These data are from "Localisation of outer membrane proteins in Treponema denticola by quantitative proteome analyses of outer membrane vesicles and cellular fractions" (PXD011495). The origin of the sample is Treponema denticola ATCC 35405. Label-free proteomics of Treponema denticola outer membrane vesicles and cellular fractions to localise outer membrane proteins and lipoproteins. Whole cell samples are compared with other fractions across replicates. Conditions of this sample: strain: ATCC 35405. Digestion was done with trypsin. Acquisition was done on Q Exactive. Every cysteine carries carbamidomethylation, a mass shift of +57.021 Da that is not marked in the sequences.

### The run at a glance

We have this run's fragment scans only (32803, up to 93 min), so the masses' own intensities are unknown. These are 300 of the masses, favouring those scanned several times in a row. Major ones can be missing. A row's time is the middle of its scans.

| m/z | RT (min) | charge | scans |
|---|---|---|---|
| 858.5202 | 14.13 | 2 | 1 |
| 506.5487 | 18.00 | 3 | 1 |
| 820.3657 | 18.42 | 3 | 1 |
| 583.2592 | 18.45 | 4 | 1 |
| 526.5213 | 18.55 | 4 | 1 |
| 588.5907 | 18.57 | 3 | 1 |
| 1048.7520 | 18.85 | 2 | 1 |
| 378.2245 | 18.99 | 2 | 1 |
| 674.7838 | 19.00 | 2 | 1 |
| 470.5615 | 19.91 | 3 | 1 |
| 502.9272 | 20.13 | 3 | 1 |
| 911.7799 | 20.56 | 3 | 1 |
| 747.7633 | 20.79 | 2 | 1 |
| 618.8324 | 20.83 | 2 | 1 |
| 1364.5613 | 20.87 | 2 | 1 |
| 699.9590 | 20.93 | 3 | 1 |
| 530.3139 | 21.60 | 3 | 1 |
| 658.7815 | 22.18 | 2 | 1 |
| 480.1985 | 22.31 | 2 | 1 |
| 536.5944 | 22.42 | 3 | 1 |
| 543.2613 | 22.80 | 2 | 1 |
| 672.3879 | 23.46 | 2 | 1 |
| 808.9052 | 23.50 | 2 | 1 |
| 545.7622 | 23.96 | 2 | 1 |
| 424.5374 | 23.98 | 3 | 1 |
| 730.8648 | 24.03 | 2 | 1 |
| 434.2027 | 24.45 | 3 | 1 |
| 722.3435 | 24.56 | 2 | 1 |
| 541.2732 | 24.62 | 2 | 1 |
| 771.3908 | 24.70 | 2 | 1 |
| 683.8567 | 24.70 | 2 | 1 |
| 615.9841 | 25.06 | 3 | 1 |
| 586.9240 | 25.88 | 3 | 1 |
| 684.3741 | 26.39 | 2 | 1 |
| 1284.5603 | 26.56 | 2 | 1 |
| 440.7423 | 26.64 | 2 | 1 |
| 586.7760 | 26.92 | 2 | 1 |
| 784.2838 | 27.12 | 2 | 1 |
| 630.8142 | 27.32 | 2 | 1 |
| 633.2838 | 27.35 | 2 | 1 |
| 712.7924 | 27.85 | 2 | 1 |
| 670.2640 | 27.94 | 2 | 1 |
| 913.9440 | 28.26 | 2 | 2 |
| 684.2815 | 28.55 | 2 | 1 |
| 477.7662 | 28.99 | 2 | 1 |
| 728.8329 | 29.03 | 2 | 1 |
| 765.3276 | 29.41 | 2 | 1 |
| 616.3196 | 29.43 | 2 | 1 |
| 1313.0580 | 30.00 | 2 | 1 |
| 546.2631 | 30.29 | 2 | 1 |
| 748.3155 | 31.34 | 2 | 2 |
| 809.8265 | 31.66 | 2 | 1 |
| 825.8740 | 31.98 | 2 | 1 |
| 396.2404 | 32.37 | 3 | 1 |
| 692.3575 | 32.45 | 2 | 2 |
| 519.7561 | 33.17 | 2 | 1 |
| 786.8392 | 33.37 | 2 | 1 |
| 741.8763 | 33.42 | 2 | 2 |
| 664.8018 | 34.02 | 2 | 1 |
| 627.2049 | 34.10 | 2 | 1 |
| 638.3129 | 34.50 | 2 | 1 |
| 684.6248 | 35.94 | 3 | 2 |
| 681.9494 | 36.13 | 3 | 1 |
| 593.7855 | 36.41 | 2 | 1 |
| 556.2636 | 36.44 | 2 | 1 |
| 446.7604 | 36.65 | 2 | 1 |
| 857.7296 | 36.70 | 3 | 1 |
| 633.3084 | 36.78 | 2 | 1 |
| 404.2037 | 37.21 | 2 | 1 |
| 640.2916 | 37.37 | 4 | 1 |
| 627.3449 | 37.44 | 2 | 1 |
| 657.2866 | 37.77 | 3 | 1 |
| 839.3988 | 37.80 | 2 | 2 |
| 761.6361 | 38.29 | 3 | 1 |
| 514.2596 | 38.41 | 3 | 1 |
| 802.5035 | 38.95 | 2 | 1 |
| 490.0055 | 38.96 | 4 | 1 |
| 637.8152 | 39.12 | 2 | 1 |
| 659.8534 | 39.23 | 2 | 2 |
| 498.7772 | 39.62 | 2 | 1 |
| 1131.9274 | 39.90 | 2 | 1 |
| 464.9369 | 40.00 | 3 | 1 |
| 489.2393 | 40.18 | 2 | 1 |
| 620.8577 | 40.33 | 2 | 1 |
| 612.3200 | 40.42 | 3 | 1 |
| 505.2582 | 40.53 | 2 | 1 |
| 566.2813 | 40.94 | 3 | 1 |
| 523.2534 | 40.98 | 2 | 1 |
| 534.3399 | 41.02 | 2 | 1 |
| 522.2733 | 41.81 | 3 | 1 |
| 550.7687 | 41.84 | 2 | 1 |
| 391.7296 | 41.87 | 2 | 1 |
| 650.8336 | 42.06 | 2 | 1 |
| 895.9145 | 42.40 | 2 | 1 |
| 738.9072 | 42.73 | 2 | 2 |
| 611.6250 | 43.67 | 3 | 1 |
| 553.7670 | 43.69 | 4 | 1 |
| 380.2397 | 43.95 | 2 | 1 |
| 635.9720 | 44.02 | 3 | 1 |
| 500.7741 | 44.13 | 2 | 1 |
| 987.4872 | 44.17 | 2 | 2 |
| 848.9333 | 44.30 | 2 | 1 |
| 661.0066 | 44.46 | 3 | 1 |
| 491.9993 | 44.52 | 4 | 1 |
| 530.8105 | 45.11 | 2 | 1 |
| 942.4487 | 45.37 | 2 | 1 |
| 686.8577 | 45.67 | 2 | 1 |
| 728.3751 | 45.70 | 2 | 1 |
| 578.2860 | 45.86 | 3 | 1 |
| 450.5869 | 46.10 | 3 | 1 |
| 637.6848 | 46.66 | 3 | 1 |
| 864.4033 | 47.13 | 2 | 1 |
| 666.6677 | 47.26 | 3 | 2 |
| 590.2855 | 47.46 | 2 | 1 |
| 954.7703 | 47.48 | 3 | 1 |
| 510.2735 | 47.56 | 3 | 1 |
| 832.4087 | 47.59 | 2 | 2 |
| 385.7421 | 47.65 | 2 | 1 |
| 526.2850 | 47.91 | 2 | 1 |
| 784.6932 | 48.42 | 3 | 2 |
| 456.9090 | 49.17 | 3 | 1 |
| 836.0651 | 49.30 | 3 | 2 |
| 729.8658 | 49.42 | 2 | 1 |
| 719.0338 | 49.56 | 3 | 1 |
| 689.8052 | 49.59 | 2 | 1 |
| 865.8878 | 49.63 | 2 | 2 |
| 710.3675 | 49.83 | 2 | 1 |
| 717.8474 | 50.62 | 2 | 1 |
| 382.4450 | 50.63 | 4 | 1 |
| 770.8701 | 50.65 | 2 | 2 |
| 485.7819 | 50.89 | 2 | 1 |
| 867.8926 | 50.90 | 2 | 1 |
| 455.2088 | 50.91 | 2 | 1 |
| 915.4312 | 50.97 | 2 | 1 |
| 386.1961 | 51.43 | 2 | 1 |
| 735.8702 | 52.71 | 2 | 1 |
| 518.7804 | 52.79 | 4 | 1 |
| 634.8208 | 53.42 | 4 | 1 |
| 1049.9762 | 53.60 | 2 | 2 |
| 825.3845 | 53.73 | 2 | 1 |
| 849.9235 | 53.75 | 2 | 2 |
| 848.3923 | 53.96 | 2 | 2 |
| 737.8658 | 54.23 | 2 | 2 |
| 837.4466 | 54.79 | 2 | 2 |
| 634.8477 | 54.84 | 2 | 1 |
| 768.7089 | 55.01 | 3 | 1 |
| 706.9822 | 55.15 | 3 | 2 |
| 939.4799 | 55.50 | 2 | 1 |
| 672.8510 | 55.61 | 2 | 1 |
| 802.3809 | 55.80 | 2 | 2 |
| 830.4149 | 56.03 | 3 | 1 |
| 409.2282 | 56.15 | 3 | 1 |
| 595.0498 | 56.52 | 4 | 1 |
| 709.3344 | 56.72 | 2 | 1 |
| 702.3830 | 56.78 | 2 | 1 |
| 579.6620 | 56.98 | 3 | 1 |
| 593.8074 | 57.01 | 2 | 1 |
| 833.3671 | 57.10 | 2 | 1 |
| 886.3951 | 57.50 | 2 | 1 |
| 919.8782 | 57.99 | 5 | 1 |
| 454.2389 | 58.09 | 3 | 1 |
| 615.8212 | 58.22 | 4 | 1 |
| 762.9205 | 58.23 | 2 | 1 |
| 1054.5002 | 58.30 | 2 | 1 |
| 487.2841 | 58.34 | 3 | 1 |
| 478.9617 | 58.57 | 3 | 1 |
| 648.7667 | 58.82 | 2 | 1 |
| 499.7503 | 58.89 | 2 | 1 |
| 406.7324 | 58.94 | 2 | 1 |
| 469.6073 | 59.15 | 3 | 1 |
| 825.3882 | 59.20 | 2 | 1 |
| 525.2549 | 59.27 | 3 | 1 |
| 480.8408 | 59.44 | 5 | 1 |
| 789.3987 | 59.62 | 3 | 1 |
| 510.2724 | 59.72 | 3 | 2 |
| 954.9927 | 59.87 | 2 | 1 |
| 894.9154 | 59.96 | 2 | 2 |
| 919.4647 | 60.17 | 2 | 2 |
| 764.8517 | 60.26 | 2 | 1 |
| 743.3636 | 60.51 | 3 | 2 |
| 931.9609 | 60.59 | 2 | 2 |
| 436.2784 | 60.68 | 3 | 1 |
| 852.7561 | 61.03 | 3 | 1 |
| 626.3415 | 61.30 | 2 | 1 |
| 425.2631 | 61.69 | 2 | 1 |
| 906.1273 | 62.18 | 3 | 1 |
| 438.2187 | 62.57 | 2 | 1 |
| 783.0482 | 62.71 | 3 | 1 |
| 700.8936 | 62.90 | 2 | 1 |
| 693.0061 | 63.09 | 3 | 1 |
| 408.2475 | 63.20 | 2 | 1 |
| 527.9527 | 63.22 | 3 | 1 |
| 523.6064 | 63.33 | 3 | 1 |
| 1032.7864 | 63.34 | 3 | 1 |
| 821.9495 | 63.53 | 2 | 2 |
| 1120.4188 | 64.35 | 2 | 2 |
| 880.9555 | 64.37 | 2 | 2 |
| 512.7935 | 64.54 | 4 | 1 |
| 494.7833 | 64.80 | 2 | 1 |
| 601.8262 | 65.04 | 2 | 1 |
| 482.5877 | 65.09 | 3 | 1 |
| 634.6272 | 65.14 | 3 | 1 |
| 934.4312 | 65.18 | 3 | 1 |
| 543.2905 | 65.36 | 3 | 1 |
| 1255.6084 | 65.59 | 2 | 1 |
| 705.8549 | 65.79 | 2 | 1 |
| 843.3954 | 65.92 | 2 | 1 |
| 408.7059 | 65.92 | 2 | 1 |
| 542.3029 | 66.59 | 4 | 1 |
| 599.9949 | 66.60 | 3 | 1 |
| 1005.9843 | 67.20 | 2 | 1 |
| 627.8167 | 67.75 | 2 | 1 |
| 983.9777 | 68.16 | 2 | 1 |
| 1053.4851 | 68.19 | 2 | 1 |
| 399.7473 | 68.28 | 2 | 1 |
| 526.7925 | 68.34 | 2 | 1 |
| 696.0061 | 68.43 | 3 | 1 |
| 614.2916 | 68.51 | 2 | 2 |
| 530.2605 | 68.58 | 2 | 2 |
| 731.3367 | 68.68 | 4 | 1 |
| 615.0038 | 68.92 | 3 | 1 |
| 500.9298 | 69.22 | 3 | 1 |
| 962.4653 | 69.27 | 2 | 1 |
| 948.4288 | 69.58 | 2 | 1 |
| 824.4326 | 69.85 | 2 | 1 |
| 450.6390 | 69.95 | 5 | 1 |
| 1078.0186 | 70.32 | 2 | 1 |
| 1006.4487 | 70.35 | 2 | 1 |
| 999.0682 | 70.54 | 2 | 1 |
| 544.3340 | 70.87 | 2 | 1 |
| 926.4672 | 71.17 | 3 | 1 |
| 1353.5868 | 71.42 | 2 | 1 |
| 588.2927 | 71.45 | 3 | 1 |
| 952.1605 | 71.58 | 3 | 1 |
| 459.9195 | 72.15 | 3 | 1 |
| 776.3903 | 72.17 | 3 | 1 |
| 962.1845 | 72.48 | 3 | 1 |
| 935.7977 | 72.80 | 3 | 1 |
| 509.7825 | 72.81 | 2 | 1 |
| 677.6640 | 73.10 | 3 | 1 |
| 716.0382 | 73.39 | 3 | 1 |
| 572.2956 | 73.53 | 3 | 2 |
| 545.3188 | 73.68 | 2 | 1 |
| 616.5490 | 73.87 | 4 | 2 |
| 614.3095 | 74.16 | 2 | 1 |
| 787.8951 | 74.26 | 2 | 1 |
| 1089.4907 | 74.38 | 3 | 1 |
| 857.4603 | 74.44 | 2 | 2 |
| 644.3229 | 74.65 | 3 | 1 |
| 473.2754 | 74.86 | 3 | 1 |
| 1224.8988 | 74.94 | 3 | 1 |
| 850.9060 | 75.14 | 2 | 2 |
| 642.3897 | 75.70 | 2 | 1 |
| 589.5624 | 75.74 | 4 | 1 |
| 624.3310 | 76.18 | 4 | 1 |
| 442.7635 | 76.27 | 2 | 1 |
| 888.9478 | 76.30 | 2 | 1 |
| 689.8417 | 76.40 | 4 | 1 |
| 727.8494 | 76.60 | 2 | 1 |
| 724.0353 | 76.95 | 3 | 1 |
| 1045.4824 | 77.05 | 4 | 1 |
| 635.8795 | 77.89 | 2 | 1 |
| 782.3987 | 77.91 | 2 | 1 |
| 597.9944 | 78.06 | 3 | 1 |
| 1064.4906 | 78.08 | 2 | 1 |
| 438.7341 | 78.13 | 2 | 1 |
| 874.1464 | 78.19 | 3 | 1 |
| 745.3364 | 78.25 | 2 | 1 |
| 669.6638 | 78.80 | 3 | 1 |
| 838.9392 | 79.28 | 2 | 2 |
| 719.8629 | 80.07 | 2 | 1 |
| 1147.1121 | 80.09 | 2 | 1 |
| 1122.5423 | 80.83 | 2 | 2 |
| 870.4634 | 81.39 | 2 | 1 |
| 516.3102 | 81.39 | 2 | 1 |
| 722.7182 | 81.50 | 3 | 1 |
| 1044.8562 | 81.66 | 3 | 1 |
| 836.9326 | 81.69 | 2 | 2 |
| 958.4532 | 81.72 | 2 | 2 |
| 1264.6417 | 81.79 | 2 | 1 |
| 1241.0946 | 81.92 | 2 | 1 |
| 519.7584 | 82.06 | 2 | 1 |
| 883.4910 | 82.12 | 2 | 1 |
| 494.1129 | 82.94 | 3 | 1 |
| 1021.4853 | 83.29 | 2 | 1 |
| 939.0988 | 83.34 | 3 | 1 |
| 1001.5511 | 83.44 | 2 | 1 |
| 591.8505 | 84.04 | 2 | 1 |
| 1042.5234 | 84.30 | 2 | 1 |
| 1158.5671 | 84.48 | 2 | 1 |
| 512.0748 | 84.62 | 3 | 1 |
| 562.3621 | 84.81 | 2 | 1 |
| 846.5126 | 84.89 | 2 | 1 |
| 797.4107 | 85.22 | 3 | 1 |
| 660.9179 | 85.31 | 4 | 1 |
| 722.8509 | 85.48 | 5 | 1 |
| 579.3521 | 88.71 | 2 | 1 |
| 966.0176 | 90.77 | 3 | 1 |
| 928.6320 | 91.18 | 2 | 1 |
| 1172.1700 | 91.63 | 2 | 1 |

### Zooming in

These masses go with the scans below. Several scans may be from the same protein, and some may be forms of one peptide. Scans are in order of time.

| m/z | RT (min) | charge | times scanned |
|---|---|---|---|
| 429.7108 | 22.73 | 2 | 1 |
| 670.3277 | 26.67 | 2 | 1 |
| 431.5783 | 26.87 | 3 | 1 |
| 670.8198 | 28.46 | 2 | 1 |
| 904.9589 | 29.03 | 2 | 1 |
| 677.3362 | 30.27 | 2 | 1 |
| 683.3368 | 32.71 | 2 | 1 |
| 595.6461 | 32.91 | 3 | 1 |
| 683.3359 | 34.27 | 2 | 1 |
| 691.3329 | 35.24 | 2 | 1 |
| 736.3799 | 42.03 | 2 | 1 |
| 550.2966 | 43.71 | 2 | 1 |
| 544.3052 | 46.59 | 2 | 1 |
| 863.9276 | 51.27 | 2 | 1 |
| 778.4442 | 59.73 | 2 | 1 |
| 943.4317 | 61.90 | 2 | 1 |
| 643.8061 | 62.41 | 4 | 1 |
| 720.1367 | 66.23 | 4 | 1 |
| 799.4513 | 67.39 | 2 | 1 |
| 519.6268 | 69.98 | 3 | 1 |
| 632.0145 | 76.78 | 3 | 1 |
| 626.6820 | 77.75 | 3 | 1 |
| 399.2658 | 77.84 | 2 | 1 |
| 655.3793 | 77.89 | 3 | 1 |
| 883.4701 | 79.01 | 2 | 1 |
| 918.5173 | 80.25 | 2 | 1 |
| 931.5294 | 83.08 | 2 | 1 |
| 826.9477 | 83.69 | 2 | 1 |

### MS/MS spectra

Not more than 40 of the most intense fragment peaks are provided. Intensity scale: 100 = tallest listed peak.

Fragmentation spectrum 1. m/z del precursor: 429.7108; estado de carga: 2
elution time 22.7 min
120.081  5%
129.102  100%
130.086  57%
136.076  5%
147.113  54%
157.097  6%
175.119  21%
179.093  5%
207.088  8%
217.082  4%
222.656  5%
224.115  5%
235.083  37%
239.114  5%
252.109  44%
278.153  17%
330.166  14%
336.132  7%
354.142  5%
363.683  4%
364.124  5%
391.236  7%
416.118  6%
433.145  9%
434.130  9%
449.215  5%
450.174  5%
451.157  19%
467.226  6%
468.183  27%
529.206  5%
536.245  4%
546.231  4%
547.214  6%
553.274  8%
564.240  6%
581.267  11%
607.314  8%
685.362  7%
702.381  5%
Peak assignments:
129.102,y1-H2O
130.086,y1-NH3
147.113,y1
252.109,b2
235.083,b2-NH3
468.183,b4
451.157,b4-NH3
278.153,y2
330.166,int(TDL)
581.267,b5
607.314,y5
553.274,a5
391.236,y3
336.132,b3-NH3
564.240,b5-NH3
467.226,int(HTDL)
239.114,int(HT)
354.142,int(HTD)
224.115,a2
450.174,b4-H2O
217.082,int(TD)
363.683,y6-H2O^2+
Proposed peptide: NHTDLMK
Estimated probability: 0.98

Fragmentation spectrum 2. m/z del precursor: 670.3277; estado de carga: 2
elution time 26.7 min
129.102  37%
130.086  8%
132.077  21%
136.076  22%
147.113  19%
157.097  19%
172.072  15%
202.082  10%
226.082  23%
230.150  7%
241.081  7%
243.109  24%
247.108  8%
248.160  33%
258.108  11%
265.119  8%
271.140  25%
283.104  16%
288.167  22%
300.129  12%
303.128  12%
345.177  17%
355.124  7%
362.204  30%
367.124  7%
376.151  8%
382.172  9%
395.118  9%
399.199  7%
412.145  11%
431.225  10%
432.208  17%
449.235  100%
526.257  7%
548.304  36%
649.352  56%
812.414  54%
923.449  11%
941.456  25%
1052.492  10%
Peak assignments:
449.235,y4
649.352,y6
812.414,y7
129.102,a2
548.304,y5
248.160,y2
362.204,y3
941.456,y8
271.140,b3
243.109,int(NQ)
136.076,immonium Y
157.097,b2
147.113,y1
345.177,y3-NH3
432.208,y4-NH3
172.072,int(GN)
303.128,int(SNT)
300.129,int(GNQ)
923.449,y8-H2O
258.108,int(QE)
202.082,int(SN)
431.225,y4-H2O
1052.492,y9-NH3
382.172,b4-NH3
265.119,int(YT)
130.086,y1-NH3
247.108,int(YT-H2O)
230.150,y2-H2O
526.257,y9-H2O^2+
399.199,b4
Proposed peptide: VGNQEYTVSNTK
Estimated probability: 0.99

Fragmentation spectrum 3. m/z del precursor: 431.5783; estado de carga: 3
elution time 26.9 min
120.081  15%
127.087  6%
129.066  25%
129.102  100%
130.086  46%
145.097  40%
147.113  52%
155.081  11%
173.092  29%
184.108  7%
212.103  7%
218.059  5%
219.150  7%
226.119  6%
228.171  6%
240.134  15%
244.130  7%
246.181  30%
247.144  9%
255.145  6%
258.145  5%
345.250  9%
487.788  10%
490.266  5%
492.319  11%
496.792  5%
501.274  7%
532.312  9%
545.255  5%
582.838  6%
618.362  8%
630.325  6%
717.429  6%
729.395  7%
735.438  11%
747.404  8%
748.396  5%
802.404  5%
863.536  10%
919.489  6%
Peak assignments:
129.102,y1-H2O
147.113,y1
130.086,y1-NH3
145.097,int(AT-CO)
246.181,y2
173.092,int(AT)
129.066,b2
240.134,int(EK-H2O)
120.081,immonium F
492.319,y4
735.438,y6
155.081,int(AT-H2O)
863.536,y7
487.788,y8-H2O^2+
532.312,y9^2+
247.144,int(FV)
345.250,y3
219.150,int(FV-CO)
244.130,int(KD)
212.103,b3-H2O
717.429,y6-H2O
228.171,y2-H2O
582.838,y10^2+
496.792,y8^2+
258.145,int(EK)
490.266,int(DKFV)
Proposed peptide: GATAEKDKFVVK
Estimated probability: 0.99

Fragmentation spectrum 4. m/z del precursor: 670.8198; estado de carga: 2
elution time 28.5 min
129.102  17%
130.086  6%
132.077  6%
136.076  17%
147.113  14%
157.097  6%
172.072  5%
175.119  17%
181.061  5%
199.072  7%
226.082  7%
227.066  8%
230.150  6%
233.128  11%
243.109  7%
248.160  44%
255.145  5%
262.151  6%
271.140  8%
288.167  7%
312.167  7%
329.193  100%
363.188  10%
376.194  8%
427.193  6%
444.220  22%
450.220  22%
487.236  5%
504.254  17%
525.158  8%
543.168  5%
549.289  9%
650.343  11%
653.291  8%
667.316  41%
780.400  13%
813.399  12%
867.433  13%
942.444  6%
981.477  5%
Relative to scan 2, the neutral mass is about 0.98 Da heavier. The peaks in common include scan 2's b2, b3, y1 and y2. Shifted by that mass: scan 2's y3 to 363.188, y4 to 450.220, y5 to 549.289, y7 to 813.399, y8 to 942.444.
Peak assignments:
248.160,y2
450.220,y4
129.102,a2
136.076,immonium Y
147.113,y1
813.399,y7
363.188,y3
549.289,y5
271.140,b3
942.444,y8
157.097,b2
130.086,y1-NH3
230.150,y2-H2O
Proposed peptide: VGNQEYTVSN[Deamidated]TK
Estimated probability: 0.99

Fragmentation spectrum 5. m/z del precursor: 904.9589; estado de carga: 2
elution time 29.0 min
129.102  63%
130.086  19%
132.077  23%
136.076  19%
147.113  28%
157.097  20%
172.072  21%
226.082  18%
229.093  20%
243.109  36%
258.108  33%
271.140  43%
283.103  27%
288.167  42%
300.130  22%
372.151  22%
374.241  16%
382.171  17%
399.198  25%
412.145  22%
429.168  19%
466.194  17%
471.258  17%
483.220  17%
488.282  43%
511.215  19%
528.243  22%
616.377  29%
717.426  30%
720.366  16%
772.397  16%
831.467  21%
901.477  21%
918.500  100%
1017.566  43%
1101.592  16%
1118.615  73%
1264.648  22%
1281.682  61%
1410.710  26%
Against scan 2, this peptide measures about 469.26 Da heavier. Shared peaks include scan 2's b2, b3, b4 and y1. Shifted by that mass: that scan's y2 to 717.426 (y6 here), y3 to 831.467 (y7 here), y4 to 918.500 (y8 here), y5 to 1017.566 (y9 here), y6 to 1118.615 (y10 here).
Peak assignments:
918.500,y8
1118.615,y10
129.102,a2
1281.682,y11
488.282,y4
271.140,b3
1017.566,y9
243.109,int(NQ)
258.108,int(QE)
717.426,y6
616.377,y5
147.113,y1
1410.710,y12
399.198,b4
372.151,int(NQE)
1264.648,y11-NH3
300.130,int(GNQ)
528.243,b5
831.467,y7
901.477,y8-NH3
172.072,int(GN)
229.093,int(NN)
157.097,b2
511.215,b5-NH3
130.086,y1-NH3
136.076,immonium Y
382.171,b4-NH3
471.258,y4-NH3
374.241,y3
1101.592,y10-NH3
Proposed peptide: VGNQEYTVSNTKNNIK
Estimated probability: 0.99

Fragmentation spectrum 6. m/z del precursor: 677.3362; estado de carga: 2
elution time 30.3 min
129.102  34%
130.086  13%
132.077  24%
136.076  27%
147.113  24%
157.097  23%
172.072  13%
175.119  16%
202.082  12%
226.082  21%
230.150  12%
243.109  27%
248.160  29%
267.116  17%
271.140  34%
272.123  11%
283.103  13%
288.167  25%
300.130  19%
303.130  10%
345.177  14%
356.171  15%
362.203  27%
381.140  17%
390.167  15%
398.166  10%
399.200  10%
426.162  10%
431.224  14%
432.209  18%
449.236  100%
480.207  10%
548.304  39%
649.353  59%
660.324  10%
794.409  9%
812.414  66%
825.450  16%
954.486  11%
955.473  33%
Compared with scan 2, the neutral mass is about 14.02 Da heavier. The peaks in common include scan 2's b4, y1, y2, y3, y4, y5, y6 and y7. Moved by the same mass: that scan's y8 to 955.473.
Peak assignments:
449.236,y4
812.414,y7
649.353,y6
548.304,y5
129.102,a2
271.140,b3
955.473,y8
248.160,y2
136.076,immonium Y
362.203,y3
243.109,int(NQ)
147.113,y1
157.097,b2
300.130,int(GNQ)
432.209,y4-NH3
345.177,y3-NH3
431.224,y4-H2O
172.072,int(GN)
130.086,y1-NH3
230.150,y2-H2O
202.082,int(SN)
272.123,int(QE[Methyl])
303.130,int(SNT)
399.200,b4
794.409,y7-H2O
Proposed peptide: VGNQE[Methyl]YTVSNTK
Estimated probability: 0.90

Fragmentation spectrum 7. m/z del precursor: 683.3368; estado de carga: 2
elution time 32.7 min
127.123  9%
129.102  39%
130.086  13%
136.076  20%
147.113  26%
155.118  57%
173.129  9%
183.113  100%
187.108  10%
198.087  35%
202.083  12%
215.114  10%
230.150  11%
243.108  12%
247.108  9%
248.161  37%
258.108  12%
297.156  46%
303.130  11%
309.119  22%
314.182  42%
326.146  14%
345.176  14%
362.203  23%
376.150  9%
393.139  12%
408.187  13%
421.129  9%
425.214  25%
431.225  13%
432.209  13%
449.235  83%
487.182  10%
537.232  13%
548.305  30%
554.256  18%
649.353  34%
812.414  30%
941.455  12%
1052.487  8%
Compared with scan 2, the neutral mass is about 26.02 Da heavier. Shared peaks include scan 2's y1, y2, y3, y4, y5, y6, y7 and y8. Moved by the same mass: scan 2's b2 to 183.113, b3 to 297.156, b4 to 425.214.
Peak assignments:
183.113,b2
449.235,y4
155.118,a2
297.156,b3
129.102,y1-H2O
248.161,y2
649.353,y6
548.305,y5
812.414,y7
147.113,y1
425.214,b4
362.203,y3
136.076,immonium Y
554.256,b5
345.176,y3-NH3
432.209,y4-NH3
537.232,b5-NH3
431.225,y4-H2O
408.187,b4-NH3
130.086,y1-NH3
243.108,int(NQ)
941.455,y8
258.108,int(QE)
202.083,int(SN)
230.150,y2-H2O
303.130,int(SNT)
187.108,int(VS)
215.114,int(NQ-CO)
1052.487,y9-NH3
Proposed peptide: [Delta:H(2)C(2)]-VGNQEYTVSNTK
Estimated probability: 0.90

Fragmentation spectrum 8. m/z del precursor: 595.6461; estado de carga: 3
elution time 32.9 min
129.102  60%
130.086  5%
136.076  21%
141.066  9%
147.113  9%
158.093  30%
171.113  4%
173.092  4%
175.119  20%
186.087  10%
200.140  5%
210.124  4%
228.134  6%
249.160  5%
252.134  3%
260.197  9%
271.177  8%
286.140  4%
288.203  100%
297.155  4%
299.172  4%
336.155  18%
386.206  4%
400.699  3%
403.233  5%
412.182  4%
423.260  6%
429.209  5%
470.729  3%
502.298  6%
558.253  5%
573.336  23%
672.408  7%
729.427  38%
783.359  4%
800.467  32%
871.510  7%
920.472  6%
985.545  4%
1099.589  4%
Peak assignments:
288.203,y2
729.427,y7
800.467,y8
158.093,a2
573.336,y5
175.119,y1
186.087,b2
271.177,y2-NH3
871.510,y9
672.408,y6
502.298,y4
228.134,int(AGV)
429.209,b4
403.233,y3
558.253,b5
200.140,int(AK)
171.113,int(VA)
985.545,y10
386.206,y3-NH3
286.140,int(AVD)
299.172,int(AAGV)
412.182,b4-NH3
783.359,b7-NH3
297.155,b3-NH3
1099.589,y11
400.699,b7^2+
Proposed peptide: NAKDEKNNAAGVAVDLR
Estimated probability: 0.99

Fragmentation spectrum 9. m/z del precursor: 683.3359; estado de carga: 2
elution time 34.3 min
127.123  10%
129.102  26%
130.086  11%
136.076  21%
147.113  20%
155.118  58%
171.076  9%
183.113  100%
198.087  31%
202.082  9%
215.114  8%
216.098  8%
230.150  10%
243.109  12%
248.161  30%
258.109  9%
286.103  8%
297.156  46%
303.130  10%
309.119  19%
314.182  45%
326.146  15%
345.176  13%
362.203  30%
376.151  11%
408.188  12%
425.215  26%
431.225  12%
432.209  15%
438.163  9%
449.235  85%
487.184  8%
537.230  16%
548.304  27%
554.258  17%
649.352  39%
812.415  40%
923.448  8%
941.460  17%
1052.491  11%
Same precursor as scan 7, but 2 min later. The peaks in common include that scan's y1, y2, y3, y4, y5, y6, y7 and y8.
Peak assignments:
183.113,b2
449.235,y4
155.118,a2
297.156,b3
812.415,y7
649.352,y6
198.087,int(NT-H2O)
362.203,y3
248.161,y2
548.304,y5
129.102,y1-H2O
425.215,b4
136.076,immonium Y
147.113,y1
554.258,b5
941.460,y8
537.230,b5-NH3
432.209,y4-NH3
345.176,y3-NH3
431.225,y4-H2O
243.109,int(NQ)
408.188,b4-NH3
130.086,y1-NH3
1052.491,y9-NH3
303.130,int(SNT)
230.150,y2-H2O
258.109,int(QE)
202.082,int(SN)
215.114,int(NQ-CO)
923.448,y8-H2O
216.098,int(NT)
Proposed peptide: [Delta:H(2)C(2)]-VGNQEYTVSNTK
Estimated probability: 0.90

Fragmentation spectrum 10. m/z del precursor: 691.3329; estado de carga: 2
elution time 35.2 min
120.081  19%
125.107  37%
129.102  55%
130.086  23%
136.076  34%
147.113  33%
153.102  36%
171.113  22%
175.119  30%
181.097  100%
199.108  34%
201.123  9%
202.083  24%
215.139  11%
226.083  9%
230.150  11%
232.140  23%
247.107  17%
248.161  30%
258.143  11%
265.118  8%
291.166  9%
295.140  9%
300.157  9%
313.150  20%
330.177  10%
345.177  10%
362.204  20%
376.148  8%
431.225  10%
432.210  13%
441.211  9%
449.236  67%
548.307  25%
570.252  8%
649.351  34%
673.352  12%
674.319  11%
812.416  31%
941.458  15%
Against scan 2, the neutral mass is about 42.01 Da heavier. Recurring here: that scan's y1, y2, y3, y4, y5, y6, y7 and y8. Moved by the same mass: that scan's b2 to 199.108, b3 to 313.150, b4 to 441.211.
Peak assignments:
181.097,b2-H2O
449.236,y4
129.102,y1-H2O
136.076,immonium Y
199.108,b2
649.351,y6
147.113,y1
812.416,y7
248.161,y2
548.307,y5
202.083,int(SN)
130.086,y1-NH3
171.113,a2
362.204,y3
313.150,b3
247.107,int(YT-H2O)
941.458,y8
432.210,y4-NH3
230.150,y2-H2O
345.177,y3-NH3
431.225,y4-H2O
295.140,b3-H2O
441.211,b4
201.123,int(TV)
570.252,b5
265.118,int(YT)
Proposed peptide: [Acetyl]-VGNQEYTVSNTK
Estimated probability: 0.85
Runners-up: other, probability 0.15

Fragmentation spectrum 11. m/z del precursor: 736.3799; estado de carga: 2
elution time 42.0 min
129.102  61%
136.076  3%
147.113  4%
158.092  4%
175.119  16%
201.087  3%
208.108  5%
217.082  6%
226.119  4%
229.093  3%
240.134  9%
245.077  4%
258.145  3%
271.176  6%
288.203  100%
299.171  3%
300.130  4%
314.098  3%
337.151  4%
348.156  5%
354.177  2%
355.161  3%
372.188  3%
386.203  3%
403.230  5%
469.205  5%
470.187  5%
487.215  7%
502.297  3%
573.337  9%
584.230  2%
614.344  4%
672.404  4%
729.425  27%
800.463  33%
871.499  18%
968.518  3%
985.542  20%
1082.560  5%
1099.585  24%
Compared with scan 8, this peptide measures about 313.17 Da lighter. The peaks in common include that scan's y4, y5, y6, y7, y8, y9, y10 and y11. Moved by the same mass: that scan's b5 to 245.077 (b2 here).
Peak assignments:
288.203,y2
800.463,y8
729.425,y7
1099.585,y11
985.542,y10
871.499,y9
175.119,y1
573.337,y5
240.134,int(EK-H2O)
487.215,b4
217.082,a2
271.176,y2-NH3
403.230,y3
1082.560,y11-NH3
469.205,b4-H2O
470.187,b4-NH3
672.404,y6
300.130,int(NNA)
245.077,b2
614.344,y12^2+
158.092,y1-NH3
372.188,int(EKN)
299.171,int(AAGV)
355.161,b3-H2O
258.145,int(EK)
502.297,y4
229.093,int(NN)
968.518,y10-NH3
386.203,y3-NH3
354.177,int(EKN-H2O)
584.230,b5-NH3
Proposed peptide: DEKNNAAGVAVDLR
Estimated probability: 0.99

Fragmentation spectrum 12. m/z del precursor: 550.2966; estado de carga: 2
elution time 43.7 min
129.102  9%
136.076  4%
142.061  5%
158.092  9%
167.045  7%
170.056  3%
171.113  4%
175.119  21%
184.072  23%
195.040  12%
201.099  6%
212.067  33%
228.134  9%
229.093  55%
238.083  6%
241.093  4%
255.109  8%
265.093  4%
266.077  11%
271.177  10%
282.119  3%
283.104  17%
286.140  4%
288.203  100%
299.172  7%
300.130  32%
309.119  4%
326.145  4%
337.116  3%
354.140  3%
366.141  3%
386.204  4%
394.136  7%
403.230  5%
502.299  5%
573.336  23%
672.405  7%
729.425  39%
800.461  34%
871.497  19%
Against scan 11, this peptide measures about 372.17 Da lighter. Recurring here: scan 11's y2, y3, y4, y5, y6, y7, y8 and y9.
Peak assignments:
288.203,y2
229.093,b2
729.425,y7
800.461,y8
212.067,b2-NH3
300.130,b3
573.336,y5
175.119,y1
871.497,y9
283.104,b3-NH3
271.177,y2-NH3
228.134,int(AGV)
158.092,y1-NH3
672.405,y6
299.172,int(AAGV)
201.099,a2
502.299,y4
403.230,y3
286.140,int(AVD)
386.204,y3-NH3
171.113,int(VA)
282.119,b3-H2O
354.140,b4-NH3
Proposed peptide: NNAAGVAVDLR
Estimated probability: 0.99

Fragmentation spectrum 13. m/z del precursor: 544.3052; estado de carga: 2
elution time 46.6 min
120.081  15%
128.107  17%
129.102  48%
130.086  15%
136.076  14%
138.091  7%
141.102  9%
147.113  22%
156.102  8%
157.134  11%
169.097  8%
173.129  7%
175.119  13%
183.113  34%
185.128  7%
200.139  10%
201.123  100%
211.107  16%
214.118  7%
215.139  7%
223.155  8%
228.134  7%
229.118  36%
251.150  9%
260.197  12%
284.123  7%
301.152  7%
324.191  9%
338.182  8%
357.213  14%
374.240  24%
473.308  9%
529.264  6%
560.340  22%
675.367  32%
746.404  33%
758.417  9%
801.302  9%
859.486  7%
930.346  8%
Peak assignments:
201.123,a2
129.102,y1-H2O
229.118,b2
746.404,y7
675.367,y6
374.240,y3
560.340,y5
147.113,y1
211.107,b2-H2O
130.086,y1-NH3
357.213,y3-NH3
260.197,y2
157.134,int(IA-CO)
200.139,int(NL-CO)
324.191,b3-H2O
473.308,y4
185.128,int(IA)
214.118,int(VN)
859.486,y8
301.152,int(SVN)
228.134,int(NL)
Proposed peptide: EVIAN[Deamidated]SVNLK
Estimated probability: 0.99

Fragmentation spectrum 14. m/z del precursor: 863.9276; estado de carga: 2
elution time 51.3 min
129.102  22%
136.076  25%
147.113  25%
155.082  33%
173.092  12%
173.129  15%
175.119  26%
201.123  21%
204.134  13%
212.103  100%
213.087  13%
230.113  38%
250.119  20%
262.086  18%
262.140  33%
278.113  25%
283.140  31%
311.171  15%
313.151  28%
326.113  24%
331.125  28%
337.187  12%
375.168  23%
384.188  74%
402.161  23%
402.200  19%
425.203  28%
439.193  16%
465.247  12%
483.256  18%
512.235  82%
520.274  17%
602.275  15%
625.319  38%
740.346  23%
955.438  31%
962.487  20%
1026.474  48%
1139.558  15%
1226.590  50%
Peak assignments:
212.103,int(TQ-H2O)
512.235,y4
384.188,b4-H2O
1226.590,y11
1026.474,y9
625.319,y5
230.113,int(TQ)
262.140,y2
155.082,b2-H2O
283.140,b3-H2O
955.438,y8
331.125,int(SQD)
425.203,y3
147.113,y1
136.076,immonium Y
402.161,int(ASQD)
740.346,y6
129.102,y1-H2O
201.123,int(TV)
402.200,b4
483.256,b5-H2O
1139.558,y10
173.129,int(TV-CO)
173.092,b2
Proposed peptide: ATQTVSIASQDISYDK
Estimated probability: 0.99

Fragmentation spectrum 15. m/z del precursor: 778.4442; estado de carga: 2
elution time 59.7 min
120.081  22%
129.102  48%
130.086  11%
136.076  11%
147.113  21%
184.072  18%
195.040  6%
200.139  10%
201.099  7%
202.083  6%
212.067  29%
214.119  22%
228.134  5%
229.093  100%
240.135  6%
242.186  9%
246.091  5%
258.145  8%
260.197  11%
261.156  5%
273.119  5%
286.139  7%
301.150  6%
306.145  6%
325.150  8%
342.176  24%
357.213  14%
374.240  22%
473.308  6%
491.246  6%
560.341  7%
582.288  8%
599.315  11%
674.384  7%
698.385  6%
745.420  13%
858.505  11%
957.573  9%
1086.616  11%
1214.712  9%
Compared with scan 13, the neutral mass is about 468.28 Da heavier. Shared peaks include that scan's y1, y2, y3, y4 and y5.
Peak assignments:
229.093,b2
129.102,y1-H2O
212.067,b2-NH3
342.176,b3
374.240,y3
214.119,int(VN)
147.113,y1
184.072,int(NS-H2O)
357.213,y3-NH3
745.420,y7
260.197,y2
130.086,y1-NH3
599.315,b5
858.505,y8
1086.616,y10
200.139,int(NI-CO)
242.186,y2-H2O
957.573,y9
1214.712,y11
582.288,b5-NH3
325.150,b3-NH3
258.145,int(KE)
674.384,y6
560.341,y5
201.099,a2
698.385,b6
301.150,int(NSV)
202.083,int(NS)
240.135,int(KE-H2O)
473.308,y4
273.119,int(ANS)
228.134,int(NI)
Proposed peptide: NNIKEVIANSVNLK
Estimated probability: 0.99

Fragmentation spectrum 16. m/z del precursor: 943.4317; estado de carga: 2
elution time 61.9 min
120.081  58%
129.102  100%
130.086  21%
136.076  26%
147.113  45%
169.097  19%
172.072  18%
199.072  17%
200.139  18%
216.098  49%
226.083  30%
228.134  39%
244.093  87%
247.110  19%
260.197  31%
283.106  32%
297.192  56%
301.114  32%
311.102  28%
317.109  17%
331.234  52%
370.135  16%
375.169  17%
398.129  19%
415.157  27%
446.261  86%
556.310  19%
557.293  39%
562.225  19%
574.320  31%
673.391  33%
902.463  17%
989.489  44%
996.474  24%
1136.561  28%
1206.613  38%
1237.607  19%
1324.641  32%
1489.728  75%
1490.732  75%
Peak assignments:
129.102,y1-H2O
244.093,b2
446.261,y4
120.081,immonium F
331.234,y3
216.098,a2
147.113,y1
989.489,y9
228.134,int(VQ)
557.293,y5-NH3
673.391,y6
1324.641,y12
301.114,b3
283.106,b3-H2O
574.320,y5
260.197,y2
226.083,b2-H2O
1136.561,y10
415.157,b4
130.086,y1-NH3
398.129,b4-NH3
562.225,b5
1237.607,y11
200.139,int(VQ-CO)
172.072,int(GN)
317.109,int(SND)
902.463,y8
Proposed peptide: NEGNFSTFSNDVQN[Deamidated]ALK
Estimated probability: 0.99

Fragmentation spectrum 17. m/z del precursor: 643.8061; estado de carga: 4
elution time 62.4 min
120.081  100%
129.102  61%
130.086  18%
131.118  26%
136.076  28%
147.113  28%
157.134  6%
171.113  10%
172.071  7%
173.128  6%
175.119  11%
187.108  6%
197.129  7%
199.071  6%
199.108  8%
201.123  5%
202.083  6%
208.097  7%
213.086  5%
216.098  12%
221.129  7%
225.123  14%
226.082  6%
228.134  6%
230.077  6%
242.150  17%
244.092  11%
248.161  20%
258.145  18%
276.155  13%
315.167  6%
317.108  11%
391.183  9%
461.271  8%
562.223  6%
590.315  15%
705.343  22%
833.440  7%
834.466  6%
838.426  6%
Peak assignments:
120.081,immonium F
129.102,y1-H2O
147.113,y1
705.343,y6
130.086,y1-NH3
258.145,y2-H2O
590.315,y5
276.155,y2
216.098,a2
244.092,b2
317.108,int(SND)
391.183,y3
833.440,y7
172.071,int(GN)
226.082,b2-H2O
228.134,int(VQ)
562.223,b5
202.083,int(SN)
315.167,int(KN[Deamidated]A)
230.077,int(ND)
Proposed peptide: NEGNFSTFSNDVQNALKN[Deamidated]AKDEK with an M+1 precursor
Estimated probability: 0.90

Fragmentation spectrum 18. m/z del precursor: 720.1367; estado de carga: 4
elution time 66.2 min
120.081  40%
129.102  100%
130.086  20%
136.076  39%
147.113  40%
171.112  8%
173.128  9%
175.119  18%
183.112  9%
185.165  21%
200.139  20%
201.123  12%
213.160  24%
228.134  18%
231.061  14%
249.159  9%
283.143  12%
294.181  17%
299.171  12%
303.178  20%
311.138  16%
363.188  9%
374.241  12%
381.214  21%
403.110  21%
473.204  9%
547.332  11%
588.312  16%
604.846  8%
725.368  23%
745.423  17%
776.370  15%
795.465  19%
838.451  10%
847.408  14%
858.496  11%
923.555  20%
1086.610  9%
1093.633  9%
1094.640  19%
Peak assignments:
129.102,a2
147.113,y1
136.076,immonium Y
130.086,y1-NH3
745.423,y7
299.171,int(IAN)
374.241,y3
858.496,y8
1086.610,y10
Proposed peptide: VGNQEYTVSNTKNNIKEVIANSVNLK with an M+1 precursor
Estimated probability: 0.55
Runners-up: other, probability 0.45

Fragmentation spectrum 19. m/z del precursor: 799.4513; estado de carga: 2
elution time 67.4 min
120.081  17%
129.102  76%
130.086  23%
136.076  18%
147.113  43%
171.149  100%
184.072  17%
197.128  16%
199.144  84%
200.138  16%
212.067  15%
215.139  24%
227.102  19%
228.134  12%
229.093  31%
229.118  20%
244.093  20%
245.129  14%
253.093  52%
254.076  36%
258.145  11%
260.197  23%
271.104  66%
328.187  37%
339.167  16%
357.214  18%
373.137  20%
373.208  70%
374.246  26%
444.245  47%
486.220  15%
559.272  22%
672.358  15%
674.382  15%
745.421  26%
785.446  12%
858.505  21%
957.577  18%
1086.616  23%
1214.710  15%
Against scan 15, this peptide measures about 42.01 Da heavier. The peaks in common include scan 15's y1, y2, y6, y7, y8, y9, y10 and y11. Moved by the same mass: scan 15's b2 to 271.104.
Peak assignments:
129.102,y1-H2O
271.104,b2
253.093,b2-H2O
147.113,y1
254.076,b2-NH3
745.421,y7
130.086,y1-NH3
1086.616,y10
260.197,y2
858.505,y8
229.118,int(EV)
357.214,y3-NH3
957.577,y9
200.138,int(NI-CO)
1214.710,y11
674.382,y6
228.134,int(NI)
258.145,int(KE)
Proposed peptide: [Acetyl]-NNIKEVIANSVNLK
Estimated probability: 0.80
Runners-up: other, probability 0.20

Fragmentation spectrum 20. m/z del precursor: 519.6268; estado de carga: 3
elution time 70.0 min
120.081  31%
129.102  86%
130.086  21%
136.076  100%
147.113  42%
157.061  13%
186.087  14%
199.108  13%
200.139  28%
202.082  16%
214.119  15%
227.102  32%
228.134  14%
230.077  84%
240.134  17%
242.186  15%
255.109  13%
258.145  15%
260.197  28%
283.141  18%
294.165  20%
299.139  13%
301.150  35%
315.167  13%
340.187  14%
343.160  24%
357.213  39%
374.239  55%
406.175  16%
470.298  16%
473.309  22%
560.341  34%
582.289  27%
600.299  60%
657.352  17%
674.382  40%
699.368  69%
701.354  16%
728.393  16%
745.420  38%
Compared with scan 15, this peptide measures about 0.98 Da heavier. The peaks in common include scan 15's y1, y2, y3, y4, y5, y6 and y7. Shifted by that mass: that scan's b2 to 230.077, b3 to 343.160, b5 to 600.299, b6 to 699.368.
Peak assignments:
129.102,y1-H2O
230.077,b2
699.368,b6
600.299,b5
374.239,y3
147.113,y1
674.382,y6
357.213,y3-NH3
745.420,y7
301.150,int(NSV)
560.341,y5
260.197,y2
200.139,int(NI-CO)
582.289,b5-H2O
343.160,b3
473.309,y4
130.086,y1-NH3
283.141,int(NSV-H2O)
240.134,int(KE-H2O)
657.352,y6-NH3
202.082,a2
470.298,int(IKEV)
728.393,y7-NH3
258.145,int(KE)
214.119,int(VN)
242.186,y2-H2O
228.134,int(NI)
186.087,int(AN)
315.167,a3
Proposed peptide: N[Deamidated]NIKEVIANSVNLK
Estimated probability: 0.65
Runners-up: NN[Deamidated]IKEVIANSVNLK, probability 0.35
The doubt is over which residue is modified.

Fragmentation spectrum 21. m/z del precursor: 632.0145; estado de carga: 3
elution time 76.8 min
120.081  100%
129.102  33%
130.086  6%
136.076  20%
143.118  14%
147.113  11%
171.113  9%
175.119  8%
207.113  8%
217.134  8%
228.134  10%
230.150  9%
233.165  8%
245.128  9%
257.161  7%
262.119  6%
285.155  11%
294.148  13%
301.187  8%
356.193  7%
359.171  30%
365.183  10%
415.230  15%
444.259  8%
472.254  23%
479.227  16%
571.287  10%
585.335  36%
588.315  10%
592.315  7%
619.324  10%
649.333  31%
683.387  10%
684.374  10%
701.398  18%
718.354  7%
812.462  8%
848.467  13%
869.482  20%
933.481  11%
Peak assignments:
120.081,immonium F
585.335,y6-CH4SO
129.102,y1-H2O
649.333,y6
359.171,int(PFN)
472.254,int(PFNL)
869.482,y10-CH4SO
701.398,b6
479.227,y4
415.230,y4-CH4SO
143.118,int(LG-CO)
294.148,y2
848.467,b7
285.155,int(GLN)
933.481,y10
147.113,y1
683.387,b6-H2O
684.374,b6-NH3
588.315,b5
365.183,y3
571.287,b5-NH3
228.134,int(NL)
619.324,int(PFNLF)
171.113,int(LG)
245.128,int(PF)
230.150,b2
812.462,y9-CH4SO
217.134,int(PF-CO)
301.187,y3-CH4SO
592.315,y5
356.193,int(GLNA)
130.086,y1-NH3
262.119,int(FN)
Proposed peptide: KTPFNLFLGGGLGLNAM[Oxidation]K
Estimated probability: 0.99

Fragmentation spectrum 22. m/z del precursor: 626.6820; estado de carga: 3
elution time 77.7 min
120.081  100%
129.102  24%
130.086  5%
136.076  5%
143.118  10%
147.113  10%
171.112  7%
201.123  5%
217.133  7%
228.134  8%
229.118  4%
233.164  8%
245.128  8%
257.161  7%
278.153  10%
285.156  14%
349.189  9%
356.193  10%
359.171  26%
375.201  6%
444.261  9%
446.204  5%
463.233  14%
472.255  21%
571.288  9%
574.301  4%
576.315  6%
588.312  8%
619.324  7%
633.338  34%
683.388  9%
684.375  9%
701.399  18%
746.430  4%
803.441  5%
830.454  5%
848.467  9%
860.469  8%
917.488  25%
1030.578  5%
Relative to scan 21, the neutral mass is about 16.00 Da lighter. Recurring here: scan 21's b5, b6, b7 and y1. Shifted by that mass: scan 21's y2 to 278.153, y3 to 349.189, y4 to 463.233, y5 to 576.315, y6 to 633.338.
Peak assignments:
120.081,immonium F
633.338,y6
359.171,int(PFN)
917.488,y10
129.102,y1-H2O
472.255,int(PFNL)
701.399,b6
463.233,y4
285.156,int(GLN)
143.118,int(LG-CO)
356.193,int(GLNA)
147.113,y1
278.153,y2
848.467,b7
571.288,b5-NH3
684.375,b6-NH3
683.388,b6-H2O
349.189,y3
860.469,y9
588.312,b5
228.134,int(NL)
245.128,int(PF)
171.112,int(LG)
217.133,int(PF-CO)
619.324,int(PFNLF)
576.315,y5
375.201,int(FNL)
1030.578,y11
803.441,y8
446.204,y4-NH3
130.086,y1-NH3
830.454,b7-H2O
746.430,y7
Proposed peptide: KTPFNLFLGGGLGLNAMK
Estimated probability: 0.99

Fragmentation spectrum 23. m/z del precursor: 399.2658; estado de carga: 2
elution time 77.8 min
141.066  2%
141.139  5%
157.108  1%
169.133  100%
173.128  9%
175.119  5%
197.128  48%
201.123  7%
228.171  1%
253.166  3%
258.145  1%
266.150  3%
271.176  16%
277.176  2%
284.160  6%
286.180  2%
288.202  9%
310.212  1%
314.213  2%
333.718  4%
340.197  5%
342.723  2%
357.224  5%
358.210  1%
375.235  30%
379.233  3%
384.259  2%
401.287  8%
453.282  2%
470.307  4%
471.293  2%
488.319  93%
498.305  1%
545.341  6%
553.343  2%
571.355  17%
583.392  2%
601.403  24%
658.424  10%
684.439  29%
Peak assignments:
169.133,a2
488.319,y4
197.128,b2
601.403,y5
271.176,y2-NH3
658.424,y6
173.128,int(LS-CO)
288.202,y2
401.287,y3
201.123,int(LS)
357.224,int(SIR)
333.718,b6^2+
470.307,y4-H2O
379.233,b4-H2O
471.293,y4-NH3
384.259,y3-NH3
583.392,y5-H2O
258.145,int(GLS)
310.212,b3
Proposed peptide: [Delta:H(2)C(2)]-LGLSIRL
Estimated probability: 0.80
Runners-up: other, probability 0.20

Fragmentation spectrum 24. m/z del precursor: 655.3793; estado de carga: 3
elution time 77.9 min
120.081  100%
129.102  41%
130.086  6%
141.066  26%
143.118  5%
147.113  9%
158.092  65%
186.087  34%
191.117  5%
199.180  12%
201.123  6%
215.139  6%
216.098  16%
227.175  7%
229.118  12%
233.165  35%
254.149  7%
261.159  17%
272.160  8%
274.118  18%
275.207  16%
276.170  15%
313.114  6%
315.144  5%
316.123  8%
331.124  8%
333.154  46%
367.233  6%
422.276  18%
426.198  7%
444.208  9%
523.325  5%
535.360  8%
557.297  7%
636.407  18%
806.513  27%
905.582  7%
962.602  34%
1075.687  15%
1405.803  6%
Peak assignments:
120.081,immonium F
158.092,a2
333.154,b3
129.102,y1-H2O
233.165,int(FI-CO)
186.087,b2
962.602,y9
806.513,y7
422.276,y3
636.407,y5
261.159,int(FI)
216.098,int(SQ)
275.207,y2
276.170,int(FK)
1075.687,y10
199.180,int(IL-CO)
229.118,int(LD)
147.113,y1
444.208,int(LDSQ)
331.124,int(DSQ)
272.160,int(GIT)
535.360,y4
227.175,int(IL)
905.582,y8
254.149,int(GIT-H2O)
313.114,int(DSQ-H2O)
215.139,int(IT)
130.086,y1-NH3
201.123,int(LD-CO)
1405.803,y13
315.144,b3-H2O
Proposed peptide: NAFILDSQLGVGITLFKK
Estimated probability: 0.99

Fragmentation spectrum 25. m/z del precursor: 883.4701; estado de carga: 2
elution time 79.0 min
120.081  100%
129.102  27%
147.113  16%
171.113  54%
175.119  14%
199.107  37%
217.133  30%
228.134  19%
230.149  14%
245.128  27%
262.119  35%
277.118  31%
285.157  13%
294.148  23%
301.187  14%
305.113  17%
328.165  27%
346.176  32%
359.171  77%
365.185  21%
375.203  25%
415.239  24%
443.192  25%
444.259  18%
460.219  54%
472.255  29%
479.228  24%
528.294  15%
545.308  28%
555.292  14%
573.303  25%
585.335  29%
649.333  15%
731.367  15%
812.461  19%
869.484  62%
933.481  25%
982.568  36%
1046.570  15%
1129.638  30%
Against scan 21, the neutral mass is about 128.10 Da lighter. The peaks in common include scan 21's y1, y2, y3, y4, y6 and y10. Moved by the same mass: that scan's b5 to 460.219 (b4 here), b6 to 573.303 (b5 here).
Peak assignments:
120.081,immonium F
359.171,int(PFN)
869.484,y10-CH4SO
460.219,b4
171.113,a2
199.107,b2
982.568,y11-CH4SO
262.119,int(FN)
346.176,b3
277.118,y2-NH3
1129.638,y12-CH4SO
217.133,int(PF-CO)
585.335,y6-CH4SO
472.255,int(PFNL)
545.308,a5
245.128,int(PF)
328.165,b3-H2O
129.102,y1-H2O
573.303,b5
443.192,b4-NH3
933.481,y10
375.203,int(FNL)
479.228,y4
294.148,y2
365.185,y3
812.461,y9-CH4SO
228.134,int(NL)
147.113,y1
649.333,y6
1046.570,y11
230.149,y2-CH4SO
301.187,y3-CH4SO
555.292,b5-H2O
285.157,int(GLN)
Proposed peptide: TPFNLFLGGGLGLNAM[Oxidation]K
Estimated probability: 0.99

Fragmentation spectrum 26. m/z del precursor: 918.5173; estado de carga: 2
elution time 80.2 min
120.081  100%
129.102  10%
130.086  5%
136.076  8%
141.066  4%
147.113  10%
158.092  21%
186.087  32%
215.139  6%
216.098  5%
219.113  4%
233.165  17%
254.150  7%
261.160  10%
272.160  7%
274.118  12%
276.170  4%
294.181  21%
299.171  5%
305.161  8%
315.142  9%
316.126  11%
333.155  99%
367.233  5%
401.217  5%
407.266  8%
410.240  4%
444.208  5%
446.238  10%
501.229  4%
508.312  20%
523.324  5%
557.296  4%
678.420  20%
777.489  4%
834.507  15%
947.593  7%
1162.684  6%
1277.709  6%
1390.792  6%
Compared with scan 24, the neutral mass is about 128.10 Da lighter. Shared peaks include that scan's b2, b3 and y1. Shifted by that mass: that scan's y3 to 294.181 (y2 here), y4 to 407.266 (y3 here), y5 to 508.312 (y4 here), y7 to 678.420 (y6 here), y8 to 777.489 (y7 here).
Peak assignments:
120.081,immonium F
333.155,b3
186.087,b2
294.181,y2
158.092,a2
678.420,y6
508.312,y4
233.165,int(FI-CO)
834.507,y8
316.126,b3-NH3
446.238,b4
261.160,int(FI)
129.102,y1-H2O
147.113,y1
315.142,b3-H2O
305.161,a3
407.266,y3
254.150,int(GIT-H2O)
272.160,int(GIT)
947.593,y9
215.139,int(IT)
1277.709,y12
1162.684,y11
1390.792,y13
216.098,int(SQ)
130.086,y1-NH3
299.171,int(QLG)
444.208,int(LDSQ)
777.489,y7
219.113,int(AF)
276.170,y2-H2O
Proposed peptide: NAFILDSQLGVGITLFK
Estimated probability: 0.99

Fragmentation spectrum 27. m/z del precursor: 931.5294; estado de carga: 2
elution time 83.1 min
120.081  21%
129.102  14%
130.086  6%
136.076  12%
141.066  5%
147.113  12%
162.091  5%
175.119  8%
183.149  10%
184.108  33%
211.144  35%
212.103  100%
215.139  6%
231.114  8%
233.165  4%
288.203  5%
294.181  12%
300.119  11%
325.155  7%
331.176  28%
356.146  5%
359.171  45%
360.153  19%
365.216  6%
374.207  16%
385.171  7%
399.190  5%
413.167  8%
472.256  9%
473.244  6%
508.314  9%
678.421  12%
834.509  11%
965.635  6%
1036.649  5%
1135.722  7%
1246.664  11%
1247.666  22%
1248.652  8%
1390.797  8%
Against scan 26, this peptide measures about 26.02 Da heavier. Shared peaks include that scan's y1, y2, y4, y6, y8 and y13. Moved by the same mass: scan 26's b3 to 359.171, b4 to 472.256.
Peak assignments:
212.103,b2
359.171,b3
184.108,a2
331.176,a3
120.081,immonium F
129.102,y1-H2O
147.113,y1
678.421,y6
294.181,y2
834.509,y8
472.256,b4
508.314,y4
1390.797,y13
215.139,int(IT)
130.086,y1-NH3
141.066,b1
Proposed peptide: [Delta:H(2)C(2)]-NAFILDSQLGVGITLFK
Estimated probability: 0.90

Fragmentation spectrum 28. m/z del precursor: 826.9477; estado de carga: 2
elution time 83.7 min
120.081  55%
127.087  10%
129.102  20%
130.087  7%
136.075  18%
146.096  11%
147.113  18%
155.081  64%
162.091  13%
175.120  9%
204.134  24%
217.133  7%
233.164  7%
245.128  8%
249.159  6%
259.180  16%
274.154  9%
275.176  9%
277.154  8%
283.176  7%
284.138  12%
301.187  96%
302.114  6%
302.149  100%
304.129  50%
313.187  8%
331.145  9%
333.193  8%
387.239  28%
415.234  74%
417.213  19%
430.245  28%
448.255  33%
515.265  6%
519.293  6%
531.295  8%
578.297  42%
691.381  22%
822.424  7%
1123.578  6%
Peak assignments:
302.149,b3
301.187,y3
415.234,b4
155.081,b2
120.081,immonium F
578.297,b5
448.255,y4
430.245,y4-H2O
387.239,a4
204.134,y2
691.381,b6
129.102,y1-H2O
147.113,y1
136.075,immonium Y
284.138,b3-H2O
127.087,a2
331.145,int(MAQ)
274.154,a3
313.187,int(AQI)
277.154,int(IY)
245.128,int(FP)
130.087,y1-NH3
217.133,int(FP-CO)
822.424,b7
283.176,y3-H2O
249.159,int(IY-CO)
519.293,y5
Proposed peptide: [Delta:H(2)C(2)]-AGFIYLMAQIAFPGK
Estimated probability: 0.90

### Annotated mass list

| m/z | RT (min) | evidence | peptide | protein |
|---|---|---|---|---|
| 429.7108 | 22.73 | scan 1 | NHTDLMK | Outer membrane protein beta-barrel domain-containing protein (Q73JA2) |
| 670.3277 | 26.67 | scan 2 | VGNQEYTVSNTK | Outer membrane protein beta-barrel domain-containing protein (Q73JA2) |
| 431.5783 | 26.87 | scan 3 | GATAEKDKFVVK | Outer membrane protein beta-barrel domain-containing protein (Q73JA2) |
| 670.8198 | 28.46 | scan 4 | VGNQEYTVSN[Deamidated]TK | Outer membrane protein beta-barrel domain-containing protein (Q73JA2) |
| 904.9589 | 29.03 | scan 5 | VGNQEYTVSNTKNNIK | Outer membrane protein beta-barrel domain-containing protein (Q73JA2) |
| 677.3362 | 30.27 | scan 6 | VGNQE[Methyl]YTVSNTK | Outer membrane protein beta-barrel domain-containing protein (Q73JA2) |
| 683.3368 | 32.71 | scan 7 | [Delta:H(2)C(2)]-VGNQEYTVSNTK | Outer membrane protein beta-barrel domain-containing protein (Q73JA2) |
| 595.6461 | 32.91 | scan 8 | NAKDEKNNAAGVAVDLR | Outer membrane protein beta-barrel domain-containing protein (Q73JA2) |
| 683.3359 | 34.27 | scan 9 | [Delta:H(2)C(2)]-VGNQEYTVSNTK | Outer membrane protein beta-barrel domain-containing protein (Q73JA2) |
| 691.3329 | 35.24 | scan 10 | [Acetyl]-VGNQEYTVSNTK | Outer membrane protein beta-barrel domain-containing protein (Q73JA2) |
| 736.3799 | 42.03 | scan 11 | DEKNNAAGVAVDLR | Outer membrane protein beta-barrel domain-containing protein (Q73JA2) |
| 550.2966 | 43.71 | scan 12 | NNAAGVAVDLR | Outer membrane protein beta-barrel domain-containing protein (Q73JA2) |
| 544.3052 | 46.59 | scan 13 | EVIAN[Deamidated]SVNLK | Outer membrane protein beta-barrel domain-containing protein (Q73JA2) |
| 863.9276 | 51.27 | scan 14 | ATQTVSIASQDISYDK | Outer membrane protein beta-barrel domain-containing protein (Q73JA2) |
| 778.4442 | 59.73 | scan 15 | NNIKEVIANSVNLK | Outer membrane protein beta-barrel domain-containing protein (Q73JA2) |
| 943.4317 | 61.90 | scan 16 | NEGNFSTFSNDVQN[Deamidated]ALK | Outer membrane protein beta-barrel domain-containing protein (Q73JA2) |
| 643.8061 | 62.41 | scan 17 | NEGNFSTFSNDVQNALKN[Deamidated]AKDEK with an M+1 precursor | Outer membrane protein beta-barrel domain-containing protein (Q73JA2) |
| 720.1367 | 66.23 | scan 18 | VGNQEYTVSNTKNNIKEVIANSVNLK with an M+1 precursor (uncertain) | Outer membrane protein beta-barrel domain-containing protein (Q73JA2), if the peptide is right |
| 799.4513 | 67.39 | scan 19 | [Acetyl]-NNIKEVIANSVNLK (uncertain) | Outer membrane protein beta-barrel domain-containing protein (Q73JA2), if the peptide is right |
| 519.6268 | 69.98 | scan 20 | N[Deamidated]NIKEVIANSVNLK (site uncertain) | Outer membrane protein beta-barrel domain-containing protein (Q73JA2) |
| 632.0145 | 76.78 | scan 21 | KTPFNLFLGGGLGLNAM[Oxidation]K | Outer membrane protein beta-barrel domain-containing protein (Q73JA2) |
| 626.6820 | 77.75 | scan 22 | KTPFNLFLGGGLGLNAMK | Outer membrane protein beta-barrel domain-containing protein (Q73JA2) |
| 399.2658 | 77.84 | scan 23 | [Delta:H(2)C(2)]-LGLSIRL (uncertain) | Outer membrane protein beta-barrel domain-containing protein (Q73JA2), if the peptide is right |
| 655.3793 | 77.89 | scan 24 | NAFILDSQLGVGITLFKK | Outer membrane protein beta-barrel domain-containing protein (Q73JA2) |
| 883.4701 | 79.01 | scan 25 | TPFNLFLGGGLGLNAM[Oxidation]K | Outer membrane protein beta-barrel domain-containing protein (Q73JA2) |
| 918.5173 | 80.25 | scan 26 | NAFILDSQLGVGITLFK | Outer membrane protein beta-barrel domain-containing protein (Q73JA2) |
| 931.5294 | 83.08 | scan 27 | [Delta:H(2)C(2)]-NAFILDSQLGVGITLFK | Outer membrane protein beta-barrel domain-containing protein (Q73JA2) |
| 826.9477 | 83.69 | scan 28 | [Delta:H(2)C(2)]-AGFIYLMAQIAFPGK | Outer membrane protein beta-barrel domain-containing protein (Q73JA2) |

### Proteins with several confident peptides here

- Scans 1, 2, 3, 4, 5, 6, 7, 8, 9, 10, 11, 12, 13, 14, 15, 16, 17, 20, 21, 22, 24, 25, 26, 27 and 28: 17 peptides of Outer membrane protein beta-barrel domain-containing protein (TDE_2673, Q73JA2). These scans cover residues 41-159 and 203-228 of its 235 residues. Scans 18, 19 and 23 may belong here too.